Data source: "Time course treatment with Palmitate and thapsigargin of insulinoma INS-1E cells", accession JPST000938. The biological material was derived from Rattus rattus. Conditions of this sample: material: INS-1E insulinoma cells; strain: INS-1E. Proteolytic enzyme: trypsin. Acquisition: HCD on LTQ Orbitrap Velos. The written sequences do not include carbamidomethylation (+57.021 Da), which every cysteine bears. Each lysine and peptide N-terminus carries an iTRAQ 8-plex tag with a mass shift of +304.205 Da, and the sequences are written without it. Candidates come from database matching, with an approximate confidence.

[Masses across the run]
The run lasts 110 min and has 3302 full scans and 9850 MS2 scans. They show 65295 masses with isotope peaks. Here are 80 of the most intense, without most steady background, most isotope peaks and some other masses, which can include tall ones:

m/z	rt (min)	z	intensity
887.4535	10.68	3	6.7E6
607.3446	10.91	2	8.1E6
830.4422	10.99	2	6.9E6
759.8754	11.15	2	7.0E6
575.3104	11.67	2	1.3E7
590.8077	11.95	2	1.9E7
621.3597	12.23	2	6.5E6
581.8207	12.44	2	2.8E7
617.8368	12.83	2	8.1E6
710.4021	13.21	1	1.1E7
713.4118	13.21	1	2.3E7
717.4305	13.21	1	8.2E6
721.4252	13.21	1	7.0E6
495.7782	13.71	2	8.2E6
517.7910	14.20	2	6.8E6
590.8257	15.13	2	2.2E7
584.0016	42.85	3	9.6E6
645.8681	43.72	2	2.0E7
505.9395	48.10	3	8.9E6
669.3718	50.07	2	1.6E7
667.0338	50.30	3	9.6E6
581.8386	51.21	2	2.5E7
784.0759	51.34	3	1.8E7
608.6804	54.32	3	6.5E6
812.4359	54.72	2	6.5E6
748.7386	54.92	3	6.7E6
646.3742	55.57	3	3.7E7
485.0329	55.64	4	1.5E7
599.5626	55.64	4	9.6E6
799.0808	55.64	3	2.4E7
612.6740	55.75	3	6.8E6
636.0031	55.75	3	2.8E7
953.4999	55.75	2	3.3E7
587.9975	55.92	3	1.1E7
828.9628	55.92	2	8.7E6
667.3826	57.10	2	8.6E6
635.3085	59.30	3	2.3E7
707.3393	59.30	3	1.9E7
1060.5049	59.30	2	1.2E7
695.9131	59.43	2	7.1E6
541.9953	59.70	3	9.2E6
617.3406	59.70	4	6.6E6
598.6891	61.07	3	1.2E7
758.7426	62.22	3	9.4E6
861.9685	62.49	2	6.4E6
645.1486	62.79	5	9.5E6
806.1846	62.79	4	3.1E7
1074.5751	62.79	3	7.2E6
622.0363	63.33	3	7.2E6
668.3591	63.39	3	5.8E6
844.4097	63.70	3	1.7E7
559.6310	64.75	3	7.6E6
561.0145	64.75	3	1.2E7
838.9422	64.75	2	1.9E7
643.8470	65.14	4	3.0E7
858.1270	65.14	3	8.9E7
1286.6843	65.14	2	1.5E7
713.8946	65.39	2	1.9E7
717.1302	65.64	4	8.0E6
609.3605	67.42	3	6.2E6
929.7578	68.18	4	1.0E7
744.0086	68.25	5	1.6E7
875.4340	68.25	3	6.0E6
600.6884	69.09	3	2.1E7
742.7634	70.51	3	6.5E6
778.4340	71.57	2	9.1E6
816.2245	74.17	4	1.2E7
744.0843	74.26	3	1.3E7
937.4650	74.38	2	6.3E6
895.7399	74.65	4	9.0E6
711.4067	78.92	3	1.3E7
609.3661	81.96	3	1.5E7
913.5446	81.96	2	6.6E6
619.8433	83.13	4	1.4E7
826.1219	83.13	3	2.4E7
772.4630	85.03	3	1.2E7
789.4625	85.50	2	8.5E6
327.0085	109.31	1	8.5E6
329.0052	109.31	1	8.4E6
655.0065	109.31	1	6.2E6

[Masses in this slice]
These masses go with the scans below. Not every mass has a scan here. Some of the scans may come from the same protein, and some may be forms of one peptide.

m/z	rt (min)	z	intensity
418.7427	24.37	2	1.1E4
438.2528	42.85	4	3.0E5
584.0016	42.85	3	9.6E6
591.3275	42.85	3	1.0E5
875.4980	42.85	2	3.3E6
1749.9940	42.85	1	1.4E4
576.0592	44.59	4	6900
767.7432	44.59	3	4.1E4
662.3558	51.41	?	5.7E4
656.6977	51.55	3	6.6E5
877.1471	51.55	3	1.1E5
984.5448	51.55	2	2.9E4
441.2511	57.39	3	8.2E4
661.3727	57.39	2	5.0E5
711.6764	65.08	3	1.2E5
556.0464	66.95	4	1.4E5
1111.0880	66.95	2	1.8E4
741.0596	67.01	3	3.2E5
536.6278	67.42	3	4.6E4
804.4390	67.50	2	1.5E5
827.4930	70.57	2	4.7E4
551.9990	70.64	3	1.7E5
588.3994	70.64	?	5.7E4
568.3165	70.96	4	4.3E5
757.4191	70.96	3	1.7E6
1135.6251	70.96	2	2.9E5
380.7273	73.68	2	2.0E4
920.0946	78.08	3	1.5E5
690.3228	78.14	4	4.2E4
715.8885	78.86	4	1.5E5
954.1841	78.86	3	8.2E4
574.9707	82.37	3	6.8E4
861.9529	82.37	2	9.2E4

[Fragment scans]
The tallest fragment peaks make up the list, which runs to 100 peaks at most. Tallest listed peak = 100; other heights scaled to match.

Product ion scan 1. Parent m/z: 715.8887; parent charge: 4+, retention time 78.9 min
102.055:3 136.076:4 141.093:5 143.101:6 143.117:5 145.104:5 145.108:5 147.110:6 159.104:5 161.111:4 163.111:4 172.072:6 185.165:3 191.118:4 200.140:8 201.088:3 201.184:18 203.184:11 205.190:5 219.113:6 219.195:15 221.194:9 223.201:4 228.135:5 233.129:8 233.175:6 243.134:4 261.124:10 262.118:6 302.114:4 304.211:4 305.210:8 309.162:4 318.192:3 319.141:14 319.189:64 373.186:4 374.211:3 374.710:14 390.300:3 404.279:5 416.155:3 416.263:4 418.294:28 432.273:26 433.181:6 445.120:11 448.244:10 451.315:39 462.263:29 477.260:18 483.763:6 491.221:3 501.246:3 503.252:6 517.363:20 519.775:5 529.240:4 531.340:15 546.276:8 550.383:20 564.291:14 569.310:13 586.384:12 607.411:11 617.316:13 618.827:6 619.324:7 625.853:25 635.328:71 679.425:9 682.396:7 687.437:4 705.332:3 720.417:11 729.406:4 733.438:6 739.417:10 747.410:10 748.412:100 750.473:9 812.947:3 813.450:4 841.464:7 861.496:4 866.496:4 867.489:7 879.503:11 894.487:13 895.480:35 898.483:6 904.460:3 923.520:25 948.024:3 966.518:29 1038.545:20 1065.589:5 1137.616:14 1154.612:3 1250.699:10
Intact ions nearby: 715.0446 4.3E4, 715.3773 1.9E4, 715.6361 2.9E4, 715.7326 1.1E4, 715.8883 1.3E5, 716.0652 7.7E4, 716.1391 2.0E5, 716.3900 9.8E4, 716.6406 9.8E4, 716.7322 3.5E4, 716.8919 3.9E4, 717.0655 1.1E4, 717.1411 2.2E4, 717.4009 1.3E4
Peak assignments: y1 at 451.315 | y2 2+ at 304.211 | y5 at 866.496 | y6 at 923.520 | y6 2+ at 462.263 | y7 at 1038.545 | y7 2+ at 519.775 | y8 at 1137.616 | y8 2+ at 569.310 | y9 at 1250.699 | y9 2+ at 625.853 | y10 2+ at 682.396 | y11 2+ at 739.417 | y12 2+ at 812.947 | y13 2+ at 841.464 | y14 2+ at 898.483 | y15 2+ at 948.024 | b2 at 477.260 | b3 at 564.291 | b4 at 635.328 | b5 at 748.412 | b6 at 895.480 | b7 at 966.518 | b8 at 1065.589 | b3-H2O at 546.276 | b4-H2O at 617.316 | a5 at 720.417 | a6 at 867.489 | internal NG at 172.072 | internal FA-CO at 191.118 | internal NI-CO at 200.140 | internal FA at 219.113 | internal NI at 228.135 | internal FN at 262.118 | internal NGF at 319.141 | internal NGFN at 433.181 | intact tag at 305.210 | y12 2+ iso1 at 813.450
Leading candidate: GDSALFAVNGFNILVDGGSDRK
ID confidence: confident, 99%
Runners-up: n/a
Protein: Microtubule-associated protein 1A (Map1a, P34926, Rattus norvegicus)

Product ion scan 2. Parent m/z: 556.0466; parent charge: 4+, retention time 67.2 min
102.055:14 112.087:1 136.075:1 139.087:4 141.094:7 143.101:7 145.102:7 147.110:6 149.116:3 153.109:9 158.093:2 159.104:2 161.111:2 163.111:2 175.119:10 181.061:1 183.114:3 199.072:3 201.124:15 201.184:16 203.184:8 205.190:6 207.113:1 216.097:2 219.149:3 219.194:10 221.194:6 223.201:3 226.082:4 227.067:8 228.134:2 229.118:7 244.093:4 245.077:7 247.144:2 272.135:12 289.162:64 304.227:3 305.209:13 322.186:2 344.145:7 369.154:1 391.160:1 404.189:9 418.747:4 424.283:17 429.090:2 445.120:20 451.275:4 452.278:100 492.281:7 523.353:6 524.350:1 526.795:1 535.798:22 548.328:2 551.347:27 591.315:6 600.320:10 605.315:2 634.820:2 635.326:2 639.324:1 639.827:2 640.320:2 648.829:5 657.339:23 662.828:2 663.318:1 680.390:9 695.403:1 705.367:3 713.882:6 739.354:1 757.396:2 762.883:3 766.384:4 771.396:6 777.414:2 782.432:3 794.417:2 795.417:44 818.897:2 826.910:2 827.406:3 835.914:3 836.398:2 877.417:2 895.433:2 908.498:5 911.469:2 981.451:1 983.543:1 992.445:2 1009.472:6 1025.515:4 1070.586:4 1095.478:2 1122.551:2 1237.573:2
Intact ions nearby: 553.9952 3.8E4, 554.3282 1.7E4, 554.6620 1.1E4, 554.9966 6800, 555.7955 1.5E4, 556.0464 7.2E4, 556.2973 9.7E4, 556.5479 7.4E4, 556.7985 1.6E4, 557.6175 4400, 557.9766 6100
Peak assignments: y1 at 175.119 | y2 at 289.162 | y3 at 404.189 | y4 2+ at 418.747 | y5 at 983.543 | y5 2+ at 492.281 | y6 at 1070.586 | y6 2+ at 535.798 | y7 2+ at 600.320 | y8 2+ at 657.339 | y9 2+ at 713.882 | y10 2+ at 771.396 | y11 2+ at 835.914 | b1 at 452.278 | b2 at 551.347 | b3 at 680.390 | b4 at 795.417 | b5 at 908.498 | y1-NH3 at 158.093 | y2-NH3 at 272.135 | y6-H2O 2+ at 526.795 | y7-H2O 2+ at 591.315 | y8-NH3 2+ at 648.829 | y9-NH3 2+ at 705.367 | y10-NH3 2+ at 762.883 | y11-H2O 2+ at 826.910 | y11-NH3 2+ at 827.406 | b4-H2O at 777.414 | a1 at 424.283 | a2 at 523.353 | internal VE-CO at 201.124 | internal NE-CO at 216.097 | internal NE-H2O at 226.082 | internal ED-H2O at 227.067 | internal LN at 228.134 | internal VE at 229.118 | internal NE at 244.093 | internal ED at 245.077 | internal VED at 344.145 | internal KD at 548.328 | internal FKD at 695.403 | internal SFKD at 782.432 | imm(E) at 102.055 | imm(R-NH3) at 112.087 | intact tag at 305.209 | a2 iso1 at 524.350
Leading candidate: FVEDLNESFKDNR
ID confidence: confident, 99%
Runners-up: n/a
Protein: Protein disulfide-isomerase TMX3 (Tmx3, M0R402, Rattus norvegicus)

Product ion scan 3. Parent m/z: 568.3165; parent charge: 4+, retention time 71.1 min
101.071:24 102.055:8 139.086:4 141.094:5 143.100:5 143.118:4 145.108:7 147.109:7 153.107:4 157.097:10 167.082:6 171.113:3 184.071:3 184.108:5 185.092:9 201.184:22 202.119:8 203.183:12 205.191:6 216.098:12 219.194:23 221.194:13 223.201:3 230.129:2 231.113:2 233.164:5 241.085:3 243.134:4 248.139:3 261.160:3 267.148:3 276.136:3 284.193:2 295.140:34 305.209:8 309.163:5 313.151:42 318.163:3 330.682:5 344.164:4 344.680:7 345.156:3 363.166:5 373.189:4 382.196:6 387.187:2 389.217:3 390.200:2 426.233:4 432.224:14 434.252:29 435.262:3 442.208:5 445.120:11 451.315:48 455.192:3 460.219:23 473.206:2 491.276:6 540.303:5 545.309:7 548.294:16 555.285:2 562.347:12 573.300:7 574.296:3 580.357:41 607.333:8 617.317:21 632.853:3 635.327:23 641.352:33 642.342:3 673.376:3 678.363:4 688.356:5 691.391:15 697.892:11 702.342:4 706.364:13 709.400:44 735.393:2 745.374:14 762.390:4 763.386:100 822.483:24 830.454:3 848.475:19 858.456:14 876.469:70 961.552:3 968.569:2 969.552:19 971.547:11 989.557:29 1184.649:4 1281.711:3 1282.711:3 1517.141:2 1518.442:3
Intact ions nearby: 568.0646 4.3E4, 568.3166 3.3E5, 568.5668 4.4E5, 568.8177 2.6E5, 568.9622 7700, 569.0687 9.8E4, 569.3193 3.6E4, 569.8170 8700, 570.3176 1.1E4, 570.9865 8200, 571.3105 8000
Peak assignments: y1 at 451.315 | y2 at 580.357 | y3 at 709.400 | y4 at 822.483 | y5 at 969.552 | y7 at 1184.649 | y8 2+ at 641.352 | y9 2+ at 697.892 | b1 at 434.252 | b2 at 491.276 | b3 at 548.294 | b4 at 635.327 | b5 at 706.364 | b6 at 763.386 | b7 at 876.469 | b8 at 989.557 | y2-H2O at 562.347 | y3-H2O at 691.391 | y6-H2O 2+ at 540.303 | b4-H2O at 617.317 | b5-H2O at 688.356 | b6-H2O at 745.374 | b7-H2O at 858.456 | b8-H2O at 971.547 | a4 at 607.333 | a5 at 678.363 | a6 at 735.393 | a7 at 848.475 | a8 at 961.552 | internal GL-CO at 143.118 | internal PS-CO at 157.097 | internal PS-H2O at 167.082 | internal GL at 171.113 | internal PS at 185.092 | internal SQ at 216.098 | internal FL-CO at 233.164 | internal LE at 243.134 | internal QF-CO at 248.139 | internal FL at 261.160 | internal QF at 276.136 | internal GLI at 284.193 | internal PSQ-H2O at 295.140 | internal PSQ at 313.151 | internal SQF-H2O at 345.156 | internal SQF at 363.166 | internal QFL at 389.217 | internal FLE at 390.200 | internal IPSQ at 426.233 | internal PSQF at 460.219 | internal PSQFL at 573.300 | internal PSQFLE at 702.342 | imm(Q) at 101.071 | imm(E) at 102.055 | intact tag at 305.209 | b1 iso1 at 435.262 | internal PSQFL iso1 at 574.296
Leading candidate: EGGSAGLIPSQFLEEK
ID confidence: confident, 99%
Runners-up: n/a
Protein: Protein associated with LIN7 2, MAGUK p55 family member (Pals2, B5DFE0, Rattus norvegicus)

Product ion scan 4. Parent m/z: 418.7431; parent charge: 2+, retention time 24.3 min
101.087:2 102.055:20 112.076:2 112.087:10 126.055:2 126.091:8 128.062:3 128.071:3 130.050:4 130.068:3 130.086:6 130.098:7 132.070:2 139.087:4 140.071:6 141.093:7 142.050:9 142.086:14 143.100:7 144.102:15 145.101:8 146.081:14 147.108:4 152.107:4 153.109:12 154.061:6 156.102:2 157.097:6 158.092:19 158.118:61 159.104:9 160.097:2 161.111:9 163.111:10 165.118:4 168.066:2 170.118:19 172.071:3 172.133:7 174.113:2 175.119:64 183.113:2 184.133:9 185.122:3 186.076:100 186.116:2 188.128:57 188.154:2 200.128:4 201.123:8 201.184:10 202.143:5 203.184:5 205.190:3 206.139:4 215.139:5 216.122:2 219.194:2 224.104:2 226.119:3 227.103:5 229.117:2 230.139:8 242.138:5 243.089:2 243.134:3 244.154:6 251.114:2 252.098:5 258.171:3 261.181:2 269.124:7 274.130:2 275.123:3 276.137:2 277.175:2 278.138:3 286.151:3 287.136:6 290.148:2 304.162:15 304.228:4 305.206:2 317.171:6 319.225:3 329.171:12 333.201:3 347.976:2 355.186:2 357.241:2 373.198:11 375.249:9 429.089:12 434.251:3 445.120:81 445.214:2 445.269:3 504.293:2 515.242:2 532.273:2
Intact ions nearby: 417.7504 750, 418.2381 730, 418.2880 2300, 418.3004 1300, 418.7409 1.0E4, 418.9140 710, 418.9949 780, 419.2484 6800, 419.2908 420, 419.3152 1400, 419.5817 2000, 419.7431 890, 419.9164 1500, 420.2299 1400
Peak assignments: nothing assigned
Leading candidate: unknown

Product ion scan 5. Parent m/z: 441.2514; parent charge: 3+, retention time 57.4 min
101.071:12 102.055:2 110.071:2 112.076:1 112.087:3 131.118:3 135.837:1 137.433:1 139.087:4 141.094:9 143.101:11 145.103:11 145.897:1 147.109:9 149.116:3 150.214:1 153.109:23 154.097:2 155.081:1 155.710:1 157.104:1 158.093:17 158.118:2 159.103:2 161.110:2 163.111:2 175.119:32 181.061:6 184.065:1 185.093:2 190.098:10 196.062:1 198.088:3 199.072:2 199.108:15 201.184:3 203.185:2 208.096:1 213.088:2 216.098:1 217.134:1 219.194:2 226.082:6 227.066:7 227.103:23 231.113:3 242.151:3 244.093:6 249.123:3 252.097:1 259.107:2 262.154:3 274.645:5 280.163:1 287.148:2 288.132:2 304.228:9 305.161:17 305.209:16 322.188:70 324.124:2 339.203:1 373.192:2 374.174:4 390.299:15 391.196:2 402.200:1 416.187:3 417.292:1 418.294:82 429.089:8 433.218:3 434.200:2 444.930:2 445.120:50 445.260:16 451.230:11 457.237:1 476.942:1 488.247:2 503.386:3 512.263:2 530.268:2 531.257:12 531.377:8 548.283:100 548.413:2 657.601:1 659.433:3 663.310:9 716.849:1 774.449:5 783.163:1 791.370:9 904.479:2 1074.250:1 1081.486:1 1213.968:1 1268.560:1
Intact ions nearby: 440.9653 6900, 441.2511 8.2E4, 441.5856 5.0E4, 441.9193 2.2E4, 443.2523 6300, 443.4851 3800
Peak assignments: y1 at 175.119 | y2 at 322.188 | y3 at 451.230 | y4 at 548.283 | y4 2+ at 274.645 | y5 at 663.310 | y6 at 791.370 | b1 at 418.294 | b2 at 531.377 | b3 at 659.433 | y1-NH3 at 158.093 | y2-NH3 at 305.161 | y3-H2O at 433.218 | y3-NH3 at 434.200 | y4-H2O at 530.268 | y4-NH3 at 531.257 | a1 at 390.299 | a2 at 503.386 | internal DP-CO at 185.093 | internal PE-CO at 199.108 | internal DP at 213.088 | internal QD-CO at 216.098 | internal PE at 227.103 | internal IQ at 242.151 | internal QD at 244.093 | internal PEF at 374.174 | imm(Q) at 101.071 | imm(E) at 102.055 | imm(R-NH3) at 112.087 | intact tag at 305.209
Leading candidate: IIQDPEFR
ID confidence: confident, 99%
Runners-up: n/a
Protein: Glycogen debranching enzyme (Agl, A6HVA9, Rattus norvegicus)

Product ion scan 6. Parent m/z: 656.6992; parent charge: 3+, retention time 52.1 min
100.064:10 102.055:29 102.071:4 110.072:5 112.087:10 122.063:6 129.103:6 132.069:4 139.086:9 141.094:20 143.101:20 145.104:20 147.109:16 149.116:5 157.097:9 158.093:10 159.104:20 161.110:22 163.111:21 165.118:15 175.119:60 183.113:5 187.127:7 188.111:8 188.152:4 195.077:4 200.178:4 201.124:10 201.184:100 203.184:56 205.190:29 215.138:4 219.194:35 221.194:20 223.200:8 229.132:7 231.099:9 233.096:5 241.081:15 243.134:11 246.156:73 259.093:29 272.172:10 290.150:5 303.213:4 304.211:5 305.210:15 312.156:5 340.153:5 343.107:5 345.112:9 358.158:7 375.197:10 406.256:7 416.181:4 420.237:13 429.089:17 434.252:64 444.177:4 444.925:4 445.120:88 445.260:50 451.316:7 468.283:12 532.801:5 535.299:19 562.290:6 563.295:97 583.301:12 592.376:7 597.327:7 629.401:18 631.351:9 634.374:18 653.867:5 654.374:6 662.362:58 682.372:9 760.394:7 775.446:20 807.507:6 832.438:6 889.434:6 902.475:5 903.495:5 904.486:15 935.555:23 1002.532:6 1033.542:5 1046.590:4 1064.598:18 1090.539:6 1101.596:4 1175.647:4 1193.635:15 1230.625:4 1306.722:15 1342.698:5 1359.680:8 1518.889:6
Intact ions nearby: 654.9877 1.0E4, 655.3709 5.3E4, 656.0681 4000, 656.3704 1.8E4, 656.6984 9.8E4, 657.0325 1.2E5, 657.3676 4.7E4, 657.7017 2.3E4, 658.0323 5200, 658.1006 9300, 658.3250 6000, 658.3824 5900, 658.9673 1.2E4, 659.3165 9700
Peak assignments: y1 at 175.119 | y2 at 246.156 | y3 at 375.197 | y4 at 807.507 | y6 at 935.555 | y6 2+ at 468.283 | y7 at 1064.598 | y7 2+ at 532.801 | y8 at 1193.635 | y8 2+ at 597.327 | y9 at 1306.722 | y9 2+ at 653.867 | b1 at 434.252 | b2 at 563.295 | b3 at 662.362 | b4 at 775.446 | b5 at 904.486 | b6 at 1033.542 | b7 at 1090.539 | y1-NH3 at 158.093 | y2-NH3 at 229.132 | y7-H2O at 1046.590 | y8-H2O at 1175.647 | a1 at 406.256 | a2 at 535.299 | a3 at 634.374 | imm(E) at 102.055 | imm(R-NH3) at 112.087 | intact tag at 305.210 | y9 2+ iso1 at 654.374
Leading candidate: EEVLEEGAKEAR
ID confidence: confident, 99%
Runners-up: n/a
Protein: Microtubule-associated protein 1A (Map1a, P34926, Rattus norvegicus)

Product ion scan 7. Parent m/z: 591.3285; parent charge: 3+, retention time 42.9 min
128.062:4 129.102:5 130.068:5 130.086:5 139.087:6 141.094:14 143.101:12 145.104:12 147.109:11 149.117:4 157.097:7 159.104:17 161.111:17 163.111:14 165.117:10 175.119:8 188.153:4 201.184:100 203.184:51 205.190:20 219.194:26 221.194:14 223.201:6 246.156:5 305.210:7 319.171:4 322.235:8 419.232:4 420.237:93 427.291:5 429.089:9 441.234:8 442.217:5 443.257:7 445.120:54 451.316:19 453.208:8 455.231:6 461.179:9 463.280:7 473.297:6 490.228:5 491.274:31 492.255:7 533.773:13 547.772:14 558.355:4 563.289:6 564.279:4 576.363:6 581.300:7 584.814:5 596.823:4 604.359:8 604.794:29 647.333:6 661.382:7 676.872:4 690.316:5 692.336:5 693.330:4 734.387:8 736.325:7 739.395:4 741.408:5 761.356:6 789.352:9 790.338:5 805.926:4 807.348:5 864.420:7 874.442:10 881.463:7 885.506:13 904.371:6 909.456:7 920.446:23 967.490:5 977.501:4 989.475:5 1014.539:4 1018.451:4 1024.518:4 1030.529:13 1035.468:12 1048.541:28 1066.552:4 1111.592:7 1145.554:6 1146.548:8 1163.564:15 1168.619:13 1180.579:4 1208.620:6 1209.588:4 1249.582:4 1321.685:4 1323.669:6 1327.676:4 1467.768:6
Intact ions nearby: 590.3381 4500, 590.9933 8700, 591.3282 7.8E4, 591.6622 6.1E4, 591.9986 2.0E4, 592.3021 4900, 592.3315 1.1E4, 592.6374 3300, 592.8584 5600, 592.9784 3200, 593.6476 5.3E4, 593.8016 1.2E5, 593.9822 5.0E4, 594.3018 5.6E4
Peak assignments: y1 at 451.316 | y6 at 1014.539 | y7 at 1111.592 | y8 at 1168.619 | y8 2+ at 584.814 | y10 2+ at 676.872 | b1 at 420.237 | b2 at 491.274 | b3 at 604.359 | b4 at 661.382 | b6 at 909.456 | a2 at 463.280 | a3 at 576.363 | a6 at 881.463 | intact tag at 305.210
Leading candidate: DALGPEGQNIK, carrying a sodium ion in place of a proton (+21.982 Da) at an undetermined site
ID confidence: probable, 90%
Runners-up: n/a
Protein: Pyruvate kinase PKLR (Pklr, P12928, Rattus norvegicus)

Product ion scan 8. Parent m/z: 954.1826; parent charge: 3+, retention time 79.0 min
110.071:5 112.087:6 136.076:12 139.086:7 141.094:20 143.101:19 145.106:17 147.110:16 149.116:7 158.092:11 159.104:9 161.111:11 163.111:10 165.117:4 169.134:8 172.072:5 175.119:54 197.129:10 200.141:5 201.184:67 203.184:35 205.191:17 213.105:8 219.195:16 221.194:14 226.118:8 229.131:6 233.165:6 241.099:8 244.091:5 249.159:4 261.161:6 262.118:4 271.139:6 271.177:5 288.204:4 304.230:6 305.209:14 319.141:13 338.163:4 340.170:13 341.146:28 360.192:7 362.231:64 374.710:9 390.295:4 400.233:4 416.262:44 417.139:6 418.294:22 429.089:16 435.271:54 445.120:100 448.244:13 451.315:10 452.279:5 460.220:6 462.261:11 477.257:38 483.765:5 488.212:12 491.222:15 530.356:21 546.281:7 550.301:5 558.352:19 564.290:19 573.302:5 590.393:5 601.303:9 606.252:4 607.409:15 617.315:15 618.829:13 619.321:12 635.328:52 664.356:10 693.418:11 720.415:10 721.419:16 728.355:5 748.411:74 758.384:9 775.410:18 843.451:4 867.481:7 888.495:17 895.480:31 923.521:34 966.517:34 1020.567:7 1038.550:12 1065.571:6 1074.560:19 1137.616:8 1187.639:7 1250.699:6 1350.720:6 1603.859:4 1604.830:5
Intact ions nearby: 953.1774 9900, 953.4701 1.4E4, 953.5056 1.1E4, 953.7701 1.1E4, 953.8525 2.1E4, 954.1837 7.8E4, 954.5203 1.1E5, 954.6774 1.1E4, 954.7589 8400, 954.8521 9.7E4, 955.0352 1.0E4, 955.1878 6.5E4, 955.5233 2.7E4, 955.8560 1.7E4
Same neutral mass as scan 1, in a different charge state and at about the same time. Recurring here: scan 1's b7, b8, y1, y6, y6 2+, y7, y8 and y9.
Peak assignments: y1 at 451.315 | y2 at 607.409 | y6 at 923.521 | y6 2+ at 462.261 | y7 at 1038.550 | y8 at 1137.616 | y9 at 1250.699 | b1 at 362.231 | b2 at 477.257 | b3 at 564.290 | b4 at 635.328 | b5 at 748.411 | b6 at 895.480 | b7 at 966.517 | b8 at 1065.571 | y2-NH3 at 590.393 | b3-H2O at 546.281 | b4-H2O at 617.315 | a5 at 720.415 | a6 at 867.481 | internal VNG at 271.139 | internal NGF at 319.141 | imm(R-NH3) at 112.087 | intact tag at 305.209
Leading candidate: GDSALFAVNGFNILVDGGSDRK
ID confidence: confident, 99%
Runners-up: n/a
Protein: Microtubule-associated protein 1A (Map1a, P34926, Rattus norvegicus)

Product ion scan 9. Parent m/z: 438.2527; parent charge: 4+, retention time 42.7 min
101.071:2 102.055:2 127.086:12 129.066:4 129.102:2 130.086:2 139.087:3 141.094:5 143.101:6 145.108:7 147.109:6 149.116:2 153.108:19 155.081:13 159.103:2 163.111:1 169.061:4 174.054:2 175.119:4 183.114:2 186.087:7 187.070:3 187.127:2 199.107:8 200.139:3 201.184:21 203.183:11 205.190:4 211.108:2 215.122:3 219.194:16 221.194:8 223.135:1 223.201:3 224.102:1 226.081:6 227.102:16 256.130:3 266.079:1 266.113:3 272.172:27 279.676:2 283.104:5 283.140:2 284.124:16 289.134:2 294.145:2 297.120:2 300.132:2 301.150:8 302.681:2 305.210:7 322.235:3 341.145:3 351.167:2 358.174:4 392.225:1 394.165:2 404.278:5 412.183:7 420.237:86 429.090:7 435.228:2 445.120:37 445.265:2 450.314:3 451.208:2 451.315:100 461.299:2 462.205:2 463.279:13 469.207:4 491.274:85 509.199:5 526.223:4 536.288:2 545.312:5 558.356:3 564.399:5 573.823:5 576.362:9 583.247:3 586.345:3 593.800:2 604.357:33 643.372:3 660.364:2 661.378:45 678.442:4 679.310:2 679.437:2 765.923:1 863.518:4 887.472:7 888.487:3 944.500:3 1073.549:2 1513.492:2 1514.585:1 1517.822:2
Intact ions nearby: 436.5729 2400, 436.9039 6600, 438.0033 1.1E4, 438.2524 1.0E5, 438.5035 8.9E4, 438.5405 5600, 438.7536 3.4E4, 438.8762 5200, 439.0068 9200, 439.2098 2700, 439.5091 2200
Against scan 7, the neutral mass is about 21.98 Da lighter. Shared peaks include scan 7's b1, b2, b3, b4 and y1. Shifted by that mass, divided by the ion's charge: that scan's b6 to 887.472, y8 2+ to 573.823.
Peak assignments: y1 at 451.315 | y2 at 564.399 | y3 at 678.442 | y5 at 863.518 | y7 2+ at 545.312 | y8 2+ at 573.823 | b1 at 420.237 | b2 at 491.274 | b3 at 604.357 | b4 at 661.378 | b6 at 887.472 | b7 at 944.500 | b3-H2O at 586.345 | b4-H2O at 643.372 | a2 at 463.279 | a3 at 576.362 | internal GP-CO at 127.086 | internal GP at 155.081 | internal EG-H2O at 169.061 | internal GQ at 186.087 | internal EG at 187.070 | internal PE-CO at 199.107 | internal PE at 227.102 | internal GPE-H2O at 266.113 | internal GPE at 284.124 | internal GQN at 300.132 | internal GPEG at 341.145 | internal PEGQ at 412.183 | internal PEGQN at 526.223 | imm(Q) at 101.071 | imm(E) at 102.055 | intact tag at 305.210 | y3 iso1 at 679.437 | b6 iso1 at 888.487
Leading candidate: DALGPEGQNIK
ID confidence: confident, 99%
Runners-up: n/a
Protein: Pyruvate kinase PKLR (Pklr, P12928, Rattus norvegicus)

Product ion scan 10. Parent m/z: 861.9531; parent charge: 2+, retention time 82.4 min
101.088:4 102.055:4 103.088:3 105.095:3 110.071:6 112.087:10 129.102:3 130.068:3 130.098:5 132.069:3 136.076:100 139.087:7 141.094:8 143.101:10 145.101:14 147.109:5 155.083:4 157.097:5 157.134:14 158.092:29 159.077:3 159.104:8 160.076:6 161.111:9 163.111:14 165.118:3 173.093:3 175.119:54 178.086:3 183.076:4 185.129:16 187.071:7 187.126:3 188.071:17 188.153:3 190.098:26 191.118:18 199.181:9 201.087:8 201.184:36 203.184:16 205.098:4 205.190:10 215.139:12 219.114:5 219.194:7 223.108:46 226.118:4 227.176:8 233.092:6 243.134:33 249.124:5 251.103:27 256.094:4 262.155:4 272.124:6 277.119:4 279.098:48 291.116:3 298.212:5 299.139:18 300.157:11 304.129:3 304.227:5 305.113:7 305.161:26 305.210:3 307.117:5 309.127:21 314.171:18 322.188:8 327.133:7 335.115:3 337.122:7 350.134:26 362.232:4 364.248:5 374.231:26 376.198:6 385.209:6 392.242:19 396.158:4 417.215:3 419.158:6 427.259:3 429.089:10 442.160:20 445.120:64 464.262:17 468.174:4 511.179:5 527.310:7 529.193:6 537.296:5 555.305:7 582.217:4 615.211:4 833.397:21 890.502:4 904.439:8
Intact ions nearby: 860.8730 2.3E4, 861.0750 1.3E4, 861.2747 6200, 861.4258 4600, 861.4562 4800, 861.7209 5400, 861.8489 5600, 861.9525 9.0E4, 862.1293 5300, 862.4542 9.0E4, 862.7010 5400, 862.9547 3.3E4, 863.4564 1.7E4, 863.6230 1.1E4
Peak assignments: y1 at 175.119 | y2 at 322.188 | y4 at 464.262 | y8 at 890.502 | b1 at 392.242 | b2 at 555.305 | b4 at 833.397 | b5 at 904.439 | y1-NH3 at 158.092 | y2-NH3 at 305.161 | y3-NH3 at 376.198 | b2-H2O at 537.296 | a1 at 364.248 | a2 at 527.310 | internal EAA at 272.124 | internal AIL at 298.212 | internal DAI at 300.157 | internal LEA at 314.171 | internal YDA at 350.134 | internal LEAA at 385.209 | internal AILE at 427.259 | internal YYD at 442.160 | imm(E) at 102.055 | imm(R-NH3) at 112.087 | imm(Y) at 136.076 | intact tag at 305.210
Leading candidate: SYYDAILEAAFR
ID confidence: confident, 99%
Runners-up: n/a
Protein: UDP-glucose:glycoprotein glucosyltransferase 1 (Uggt1, Q9JLA3, Rattus norvegicus)

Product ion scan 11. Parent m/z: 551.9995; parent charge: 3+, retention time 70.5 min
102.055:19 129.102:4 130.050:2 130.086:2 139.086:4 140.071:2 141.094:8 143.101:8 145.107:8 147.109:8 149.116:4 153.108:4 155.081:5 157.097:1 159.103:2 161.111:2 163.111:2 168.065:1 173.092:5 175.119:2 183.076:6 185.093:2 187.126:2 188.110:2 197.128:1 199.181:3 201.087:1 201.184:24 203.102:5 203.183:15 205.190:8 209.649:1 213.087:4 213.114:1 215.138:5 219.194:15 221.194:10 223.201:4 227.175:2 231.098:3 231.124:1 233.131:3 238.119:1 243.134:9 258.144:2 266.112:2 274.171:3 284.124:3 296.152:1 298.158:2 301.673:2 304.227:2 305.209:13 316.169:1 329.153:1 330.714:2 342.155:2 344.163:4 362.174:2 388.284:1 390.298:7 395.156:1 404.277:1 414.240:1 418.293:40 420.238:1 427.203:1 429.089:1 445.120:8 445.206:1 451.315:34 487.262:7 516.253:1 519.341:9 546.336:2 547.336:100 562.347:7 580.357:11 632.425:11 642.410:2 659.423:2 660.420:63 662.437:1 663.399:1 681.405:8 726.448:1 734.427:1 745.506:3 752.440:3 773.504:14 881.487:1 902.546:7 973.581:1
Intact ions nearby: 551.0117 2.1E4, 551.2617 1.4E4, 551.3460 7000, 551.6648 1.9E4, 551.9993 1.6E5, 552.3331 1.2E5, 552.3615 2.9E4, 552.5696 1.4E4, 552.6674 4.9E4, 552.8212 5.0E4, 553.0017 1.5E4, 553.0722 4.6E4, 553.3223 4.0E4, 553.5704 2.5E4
Peak assignments: y1 at 451.315 | y2 at 580.357 | y3 at 681.405 | y4 at 752.440 | y5 at 881.487 | b1 at 418.293 | b2 at 547.336 | b3 at 660.420 | b4 at 773.504 | b5 at 902.546 | b6 at 973.581 | y2-H2O at 562.347 | y3-H2O at 663.399 | y4-H2O at 734.427 | b3-H2O at 642.410 | a1 at 390.298 | a2 at 519.341 | a3 at 632.425 | a4 at 745.506 | internal AT-H2O at 155.081 | internal AT at 173.092 | internal EA-H2O at 183.076 | internal LL-CO at 199.181 | internal EA at 201.087 | internal TE-CO at 203.102 | internal TE-H2O at 213.087 | internal EL-CO at 215.138 | internal LL at 227.175 | internal TE at 231.098 | internal EL at 243.134 | imm(E) at 102.055 | intact tag at 305.209
Leading candidate: IELLEATEK
ID confidence: confident, 99%
Runners-up: n/a
Protein: Structural maintenance of chromosomes protein 5 (Smc5, A0ABK0LTW9, Rattus norvegicus)

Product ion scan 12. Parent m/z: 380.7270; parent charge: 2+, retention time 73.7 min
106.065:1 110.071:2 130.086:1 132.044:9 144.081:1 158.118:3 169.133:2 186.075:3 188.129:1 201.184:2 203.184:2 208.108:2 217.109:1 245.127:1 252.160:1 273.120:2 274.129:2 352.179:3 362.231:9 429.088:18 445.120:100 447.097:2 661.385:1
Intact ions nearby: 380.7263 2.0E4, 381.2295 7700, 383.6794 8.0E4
Peak assignments: nothing assigned
Leading candidate: unassigned

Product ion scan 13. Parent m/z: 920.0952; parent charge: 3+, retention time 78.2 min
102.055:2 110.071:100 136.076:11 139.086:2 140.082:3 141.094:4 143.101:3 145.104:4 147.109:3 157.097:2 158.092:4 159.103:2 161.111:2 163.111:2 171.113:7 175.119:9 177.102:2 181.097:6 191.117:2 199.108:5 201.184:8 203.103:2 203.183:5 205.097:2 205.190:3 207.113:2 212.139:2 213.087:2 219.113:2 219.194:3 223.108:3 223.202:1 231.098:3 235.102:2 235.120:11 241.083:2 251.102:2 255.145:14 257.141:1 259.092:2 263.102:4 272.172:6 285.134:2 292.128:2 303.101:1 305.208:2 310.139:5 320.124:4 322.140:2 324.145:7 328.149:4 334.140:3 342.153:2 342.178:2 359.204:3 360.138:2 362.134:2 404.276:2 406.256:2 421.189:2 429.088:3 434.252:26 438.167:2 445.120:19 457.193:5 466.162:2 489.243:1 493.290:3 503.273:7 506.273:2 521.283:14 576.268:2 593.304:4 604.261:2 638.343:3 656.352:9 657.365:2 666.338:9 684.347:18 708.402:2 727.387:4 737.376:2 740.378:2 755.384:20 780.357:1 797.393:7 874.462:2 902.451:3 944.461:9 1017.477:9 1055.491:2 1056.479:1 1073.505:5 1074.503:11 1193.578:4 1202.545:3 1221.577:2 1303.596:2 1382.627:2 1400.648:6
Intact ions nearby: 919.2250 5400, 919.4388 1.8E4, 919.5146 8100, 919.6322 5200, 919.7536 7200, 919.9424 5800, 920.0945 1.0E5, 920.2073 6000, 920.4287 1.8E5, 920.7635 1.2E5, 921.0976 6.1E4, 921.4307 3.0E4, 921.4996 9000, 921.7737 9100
Peak assignments: y1 at 175.119 | y2 at 272.172 | y3 at 359.204 | y4 at 506.273 | y5 at 593.304 | y6 at 740.378 | y7 at 797.393 | y8 at 944.461 | y9 at 1073.505 | y10 at 1202.545 | y11 at 1303.596 | y12 at 1400.648 | b1 at 434.252 | b2 at 521.283 | b3 at 684.347 | b4 at 755.384 | b5 at 902.451 | b6 at 1017.477 | b7 at 1074.503 | b8 at 1221.577 | y1-NH3 at 158.092 | y2-NH3 at 255.145 | y3-NH3 at 342.178 | y4-NH3 at 489.243 | y7-NH3 at 780.357 | y9-H2O at 1055.491 | y12-H2O at 1382.627 | b2-H2O at 503.273 | b3-H2O at 666.338 | b4-H2O at 737.376 | a1 at 406.256 | a2 at 493.290 | a3 at 656.352 | a4 at 727.387 | a5 at 874.462 | a8 at 1193.578 | internal PT-CO at 171.113 | internal GF-CO at 177.102 | internal PT-H2O at 181.097 | internal AF-CO at 191.117 | internal PT at 199.108 | internal TE-CO at 203.103 | internal GF at 205.097 | internal TE-H2O at 213.087 | internal AF at 219.113 | internal SY-CO at 223.108 | internal TE at 231.098 | internal HP at 235.120 | internal EE-H2O at 241.083 | internal SY at 251.102 | internal FH-CO at 257.141 | internal EE at 259.092 | internal FD at 263.102 | internal FH at 285.134 | internal GFS at 292.128 | internal PTE-H2O at 310.139 | internal FDG at 320.124 | internal SYA at 322.140 | internal PTE at 328.149 | internal AFD at 334.140 | internal GFH at 342.153 | internal TEE at 360.138 | internal PTEE at 457.193 | internal PTEEF at 604.261 | imm(E) at 102.055 | imm(H) at 110.071 | imm(Y) at 136.076 | intact tag at 305.208 | a3 iso1 at 657.365 | y9-H2O iso1 at 1056.479
Leading candidate: ESYAFDGFHPTEEFGFSFSPR
ID confidence: confident, 99%
Runners-up: n/a
Protein: HCLS1-associated protein X-1 (Hax1, Q7TSE9, Rattus norvegicus)

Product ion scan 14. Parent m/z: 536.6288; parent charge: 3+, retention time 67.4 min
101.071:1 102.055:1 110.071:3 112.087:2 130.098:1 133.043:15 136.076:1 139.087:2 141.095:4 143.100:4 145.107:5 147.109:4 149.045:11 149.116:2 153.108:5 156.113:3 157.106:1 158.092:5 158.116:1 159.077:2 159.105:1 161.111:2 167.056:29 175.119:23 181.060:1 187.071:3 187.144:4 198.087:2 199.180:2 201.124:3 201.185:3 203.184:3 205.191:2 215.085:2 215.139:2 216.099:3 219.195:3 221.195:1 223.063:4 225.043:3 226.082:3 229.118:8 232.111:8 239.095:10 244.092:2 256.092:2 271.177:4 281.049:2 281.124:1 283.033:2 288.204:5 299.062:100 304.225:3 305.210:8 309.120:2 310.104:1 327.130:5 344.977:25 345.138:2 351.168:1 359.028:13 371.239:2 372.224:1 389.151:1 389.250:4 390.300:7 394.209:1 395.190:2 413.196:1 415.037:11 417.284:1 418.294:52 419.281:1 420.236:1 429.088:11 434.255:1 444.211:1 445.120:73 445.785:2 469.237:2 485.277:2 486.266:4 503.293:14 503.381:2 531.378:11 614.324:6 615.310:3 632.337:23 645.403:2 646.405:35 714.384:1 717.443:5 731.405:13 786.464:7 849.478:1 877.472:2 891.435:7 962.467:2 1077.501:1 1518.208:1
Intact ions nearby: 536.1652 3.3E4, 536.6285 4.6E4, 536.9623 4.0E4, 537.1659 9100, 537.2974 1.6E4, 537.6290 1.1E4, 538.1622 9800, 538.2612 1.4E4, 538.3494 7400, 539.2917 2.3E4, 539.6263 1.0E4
Peak assignments: y1 at 175.119 | y2 at 288.204 | y3 at 389.250 | y4 at 503.293 | y5 at 632.337 | y6 at 731.405 | y7 at 891.435 | y8 at 962.467 | y9 at 1077.501 | b1 at 418.294 | b2 at 531.378 | b3 at 646.405 | b4 at 717.443 | b5 at 877.472 | y1-H2O at 157.106 | y1-NH3 at 158.092 | y2-NH3 at 271.177 | y3-H2O at 371.239 | y3-NH3 at 372.224 | y4-H2O at 485.277 | y4-NH3 at 486.266 | y5-H2O at 614.324 | y5-NH3 at 615.310 | y6-NH3 at 714.384 | a1 at 390.300 | a2 at 503.381 | a5 at 849.478 | internal ENT-H2O at 327.130 | internal ENT at 345.138 | internal CVE at 389.151 | internal VENT at 444.211 | imm(E) at 102.055 | imm(R-NH3) at 112.087 | imm(C(cam)) at 133.043 | intact tag at 305.210
Leading candidate: LIDACVENTLR
ID confidence: confident, 99%
Runners-up: n/a
Protein: Phospholipid-transporting ATPase ABCA3 (Abca3, A0A0G2K1Q8, Rattus norvegicus)

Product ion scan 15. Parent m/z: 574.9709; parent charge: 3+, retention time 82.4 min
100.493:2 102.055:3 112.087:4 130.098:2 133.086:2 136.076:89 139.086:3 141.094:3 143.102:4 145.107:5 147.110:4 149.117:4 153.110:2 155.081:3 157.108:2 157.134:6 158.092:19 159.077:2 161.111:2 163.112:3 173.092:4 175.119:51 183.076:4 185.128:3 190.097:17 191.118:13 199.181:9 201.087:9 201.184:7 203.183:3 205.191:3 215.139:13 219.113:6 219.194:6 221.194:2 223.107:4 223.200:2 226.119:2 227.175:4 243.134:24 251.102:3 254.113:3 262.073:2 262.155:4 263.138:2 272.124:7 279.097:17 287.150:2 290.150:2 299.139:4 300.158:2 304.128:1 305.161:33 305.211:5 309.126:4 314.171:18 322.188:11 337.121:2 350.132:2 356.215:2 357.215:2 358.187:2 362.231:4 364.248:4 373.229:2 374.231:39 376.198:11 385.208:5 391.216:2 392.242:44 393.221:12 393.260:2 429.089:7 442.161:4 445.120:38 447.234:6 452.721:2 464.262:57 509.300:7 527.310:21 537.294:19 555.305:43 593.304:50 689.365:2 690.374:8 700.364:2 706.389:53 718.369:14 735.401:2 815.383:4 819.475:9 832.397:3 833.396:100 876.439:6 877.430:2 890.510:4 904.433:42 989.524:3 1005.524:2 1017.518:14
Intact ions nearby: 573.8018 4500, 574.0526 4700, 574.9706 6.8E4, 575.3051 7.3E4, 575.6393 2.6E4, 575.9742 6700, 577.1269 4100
The same neutral mass as scan 10, at another charge and at about the same time. The peaks in common include that scan's b1, b2, b4, b5, y1, y2, y4 and y8.
Peak assignments: y1 at 175.119 | y2 at 322.188 | y3 at 393.221 | y4 at 464.262 | y5 at 593.304 | y6 at 706.389 | y7 at 819.475 | y8 at 890.510 | y9 at 1005.524 | b1 at 392.242 | b2 at 555.305 | b3 at 718.369 | b4 at 833.396 | b5 at 904.433 | b6 at 1017.518 | y1-H2O at 157.108 | y1-NH3 at 158.092 | y2-NH3 at 305.161 | y3-NH3 at 376.198 | y4-NH3 at 447.234 | y6-NH3 at 689.365 | b2-H2O at 537.294 | b3-H2O at 700.364 | b4-H2O at 815.383 | a1 at 364.248 | a2 at 527.310 | a3 at 690.374 | a5 at 876.439 | a6 at 989.524 | internal AI-CO at 157.134 | internal EA-CO at 173.092 | internal EA-H2O at 183.076 | internal AI at 185.128 | internal AF-CO at 191.118 | internal IL-CO at 199.181 | internal EA at 201.087 | internal LE-CO at 215.139 | internal AF at 219.113 | internal IL at 227.175 | internal LE at 243.134 | internal YD-CO at 251.102 | internal EAA-H2O at 254.113 | internal EAA at 272.124 | internal YD at 279.097 | internal AAF at 290.150 | internal DAI at 300.158 | internal LEA at 314.171 | internal YDA at 350.132 | internal ILE at 356.215 | internal LEAA at 385.208 | internal YYD at 442.161 | imm(E) at 102.055 | imm(R-NH3) at 112.087 | imm(Y) at 136.076 | intact tag at 305.211 | a5 iso1 at 877.430
Leading candidate: SYYDAILEAAFR
ID confidence: confident, 99%
Runners-up: n/a
Protein: UDP-glucose:glycoprotein glucosyltransferase 1 (Uggt1, Q9JLA3, Rattus norvegicus)

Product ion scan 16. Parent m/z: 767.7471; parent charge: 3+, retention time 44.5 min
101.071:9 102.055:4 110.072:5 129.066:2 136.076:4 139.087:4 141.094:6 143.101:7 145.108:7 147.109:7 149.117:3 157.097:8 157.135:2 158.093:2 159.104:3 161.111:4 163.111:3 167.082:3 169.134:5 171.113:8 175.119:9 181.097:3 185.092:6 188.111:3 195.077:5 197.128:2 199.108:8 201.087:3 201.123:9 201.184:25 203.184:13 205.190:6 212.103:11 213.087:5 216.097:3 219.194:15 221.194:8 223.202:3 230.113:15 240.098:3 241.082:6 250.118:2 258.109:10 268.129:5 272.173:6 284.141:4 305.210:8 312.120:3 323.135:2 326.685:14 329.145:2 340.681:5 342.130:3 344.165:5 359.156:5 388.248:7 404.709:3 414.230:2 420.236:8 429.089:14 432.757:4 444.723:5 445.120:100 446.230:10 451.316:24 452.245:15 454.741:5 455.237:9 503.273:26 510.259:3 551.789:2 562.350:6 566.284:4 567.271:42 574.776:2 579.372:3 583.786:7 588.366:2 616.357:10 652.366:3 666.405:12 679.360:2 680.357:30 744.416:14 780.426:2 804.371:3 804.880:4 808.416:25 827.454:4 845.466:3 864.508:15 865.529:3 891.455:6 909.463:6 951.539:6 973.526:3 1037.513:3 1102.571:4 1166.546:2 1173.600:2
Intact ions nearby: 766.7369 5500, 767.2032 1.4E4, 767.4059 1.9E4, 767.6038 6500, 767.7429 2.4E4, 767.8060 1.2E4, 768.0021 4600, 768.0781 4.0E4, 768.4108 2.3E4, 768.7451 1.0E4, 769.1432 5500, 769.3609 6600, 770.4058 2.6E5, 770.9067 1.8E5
Peak assignments: y1 at 451.316 | y2 at 579.372 | y3 at 666.405 | y5 at 864.508 | y5 2+ at 432.757 | y6 at 951.539 | b1 at 452.245 | b2 at 567.271 | b3 at 680.357 | b4 at 808.416 | b5 at 909.463 | b6 at 1037.513 | b7 at 1166.546 | y2-NH3 at 562.350 | b2-CH4SO at 503.273 | b3-CH4SO at 616.357 | b4-CH4SO at 744.416 | b5-CH4SO at 845.466 | b5-H2O at 891.455 | b6-CH4SO at 973.526 | b7-CH4SO at 1102.571 | b8-CH4SO at 1173.600 | a3 at 652.366 | a4 at 780.426 | internal QEA at 329.145 | internal TQE at 359.156 | imm(Q) at 101.071 | imm(E) at 102.055 | intact tag at 305.210
Leading candidate: M[Oxidation]DIQTQEALSPTSQK
ID confidence: confident, 99%
Runners-up: n/a
Protein: CDK5 regulatory subunit-associated protein 2 (Cdk5rap2, Q9JLH5, Rattus norvegicus)

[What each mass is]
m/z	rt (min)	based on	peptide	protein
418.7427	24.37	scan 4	not assigned	-
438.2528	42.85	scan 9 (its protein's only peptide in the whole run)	DALGPEGQNIK	Pklr (rests on one peptide)
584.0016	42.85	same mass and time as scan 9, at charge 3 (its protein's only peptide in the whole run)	DALGPEGQNIK	Pklr (rests on one peptide)
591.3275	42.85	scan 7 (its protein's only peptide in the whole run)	DALGPEGQNIK plus a sodium ion in place of a proton (+21.982 Da), site not determined	Pklr (rests on one peptide)
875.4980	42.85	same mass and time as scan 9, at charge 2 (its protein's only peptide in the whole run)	DALGPEGQNIK	Pklr (rests on one peptide)
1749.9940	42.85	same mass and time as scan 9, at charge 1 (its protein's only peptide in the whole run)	DALGPEGQNIK	Pklr (rests on one peptide)
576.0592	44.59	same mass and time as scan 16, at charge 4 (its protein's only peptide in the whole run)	M[Oxidation]DIQTQEALSPTSQK	Cdk5rap2 (rests on one peptide)
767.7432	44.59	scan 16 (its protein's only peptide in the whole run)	M[Oxidation]DIQTQEALSPTSQK	Cdk5rap2 (rests on one peptide)
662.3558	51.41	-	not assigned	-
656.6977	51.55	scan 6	EEVLEEGAKEAR	Map1a
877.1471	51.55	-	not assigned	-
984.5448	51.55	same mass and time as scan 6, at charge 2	EEVLEEGAKEAR	Map1a
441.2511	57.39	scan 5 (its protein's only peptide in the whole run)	IIQDPEFR	Agl (rests on one peptide)
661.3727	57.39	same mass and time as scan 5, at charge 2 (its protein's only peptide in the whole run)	IIQDPEFR	Agl (rests on one peptide)
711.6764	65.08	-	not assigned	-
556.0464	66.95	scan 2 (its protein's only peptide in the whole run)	FVEDLNESFKDNR	Tmx3 (rests on one peptide)
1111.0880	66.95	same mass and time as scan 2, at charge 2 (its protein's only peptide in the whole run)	FVEDLNESFKDNR	Tmx3 (rests on one peptide)
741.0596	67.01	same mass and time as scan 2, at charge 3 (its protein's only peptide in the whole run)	FVEDLNESFKDNR	Tmx3 (rests on one peptide)
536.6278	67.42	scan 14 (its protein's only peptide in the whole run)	LIDACVENTLR	Abca3 (rests on one peptide)
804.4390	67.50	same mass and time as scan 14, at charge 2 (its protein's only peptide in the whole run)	LIDACVENTLR	Abca3 (rests on one peptide)
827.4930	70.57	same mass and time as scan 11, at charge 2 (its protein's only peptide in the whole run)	IELLEATEK	Smc5 (rests on one peptide)
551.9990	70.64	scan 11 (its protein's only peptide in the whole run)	IELLEATEK	Smc5 (rests on one peptide)
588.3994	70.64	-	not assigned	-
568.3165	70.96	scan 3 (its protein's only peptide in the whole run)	EGGSAGLIPSQFLEEK	Pals2 (rests on one peptide)
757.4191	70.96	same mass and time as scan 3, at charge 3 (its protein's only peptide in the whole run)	EGGSAGLIPSQFLEEK	Pals2 (rests on one peptide)
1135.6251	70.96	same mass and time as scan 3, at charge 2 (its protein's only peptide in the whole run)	EGGSAGLIPSQFLEEK	Pals2 (rests on one peptide)
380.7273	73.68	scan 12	not assigned	-
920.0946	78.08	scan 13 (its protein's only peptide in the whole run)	ESYAFDGFHPTEEFGFSFSPR	Hax1 (rests on one peptide)
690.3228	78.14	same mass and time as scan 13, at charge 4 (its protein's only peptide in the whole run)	ESYAFDGFHPTEEFGFSFSPR	Hax1 (rests on one peptide)
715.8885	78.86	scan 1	GDSALFAVNGFNILVDGGSDRK	Map1a
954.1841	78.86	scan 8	GDSALFAVNGFNILVDGGSDRK	Map1a
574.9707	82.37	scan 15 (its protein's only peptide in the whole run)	SYYDAILEAAFR	Uggt1 (rests on one peptide)
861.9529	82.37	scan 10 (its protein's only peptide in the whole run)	SYYDAILEAAFR	Uggt1 (rests on one peptide)

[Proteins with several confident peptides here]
- Scans 1, 6 and 8: 2 peptides of Microtubule-associated protein 1A (Map1a, P34926, Rattus norvegicus). These scans cover residues 48-69 and 338-349 of its 2774 residues.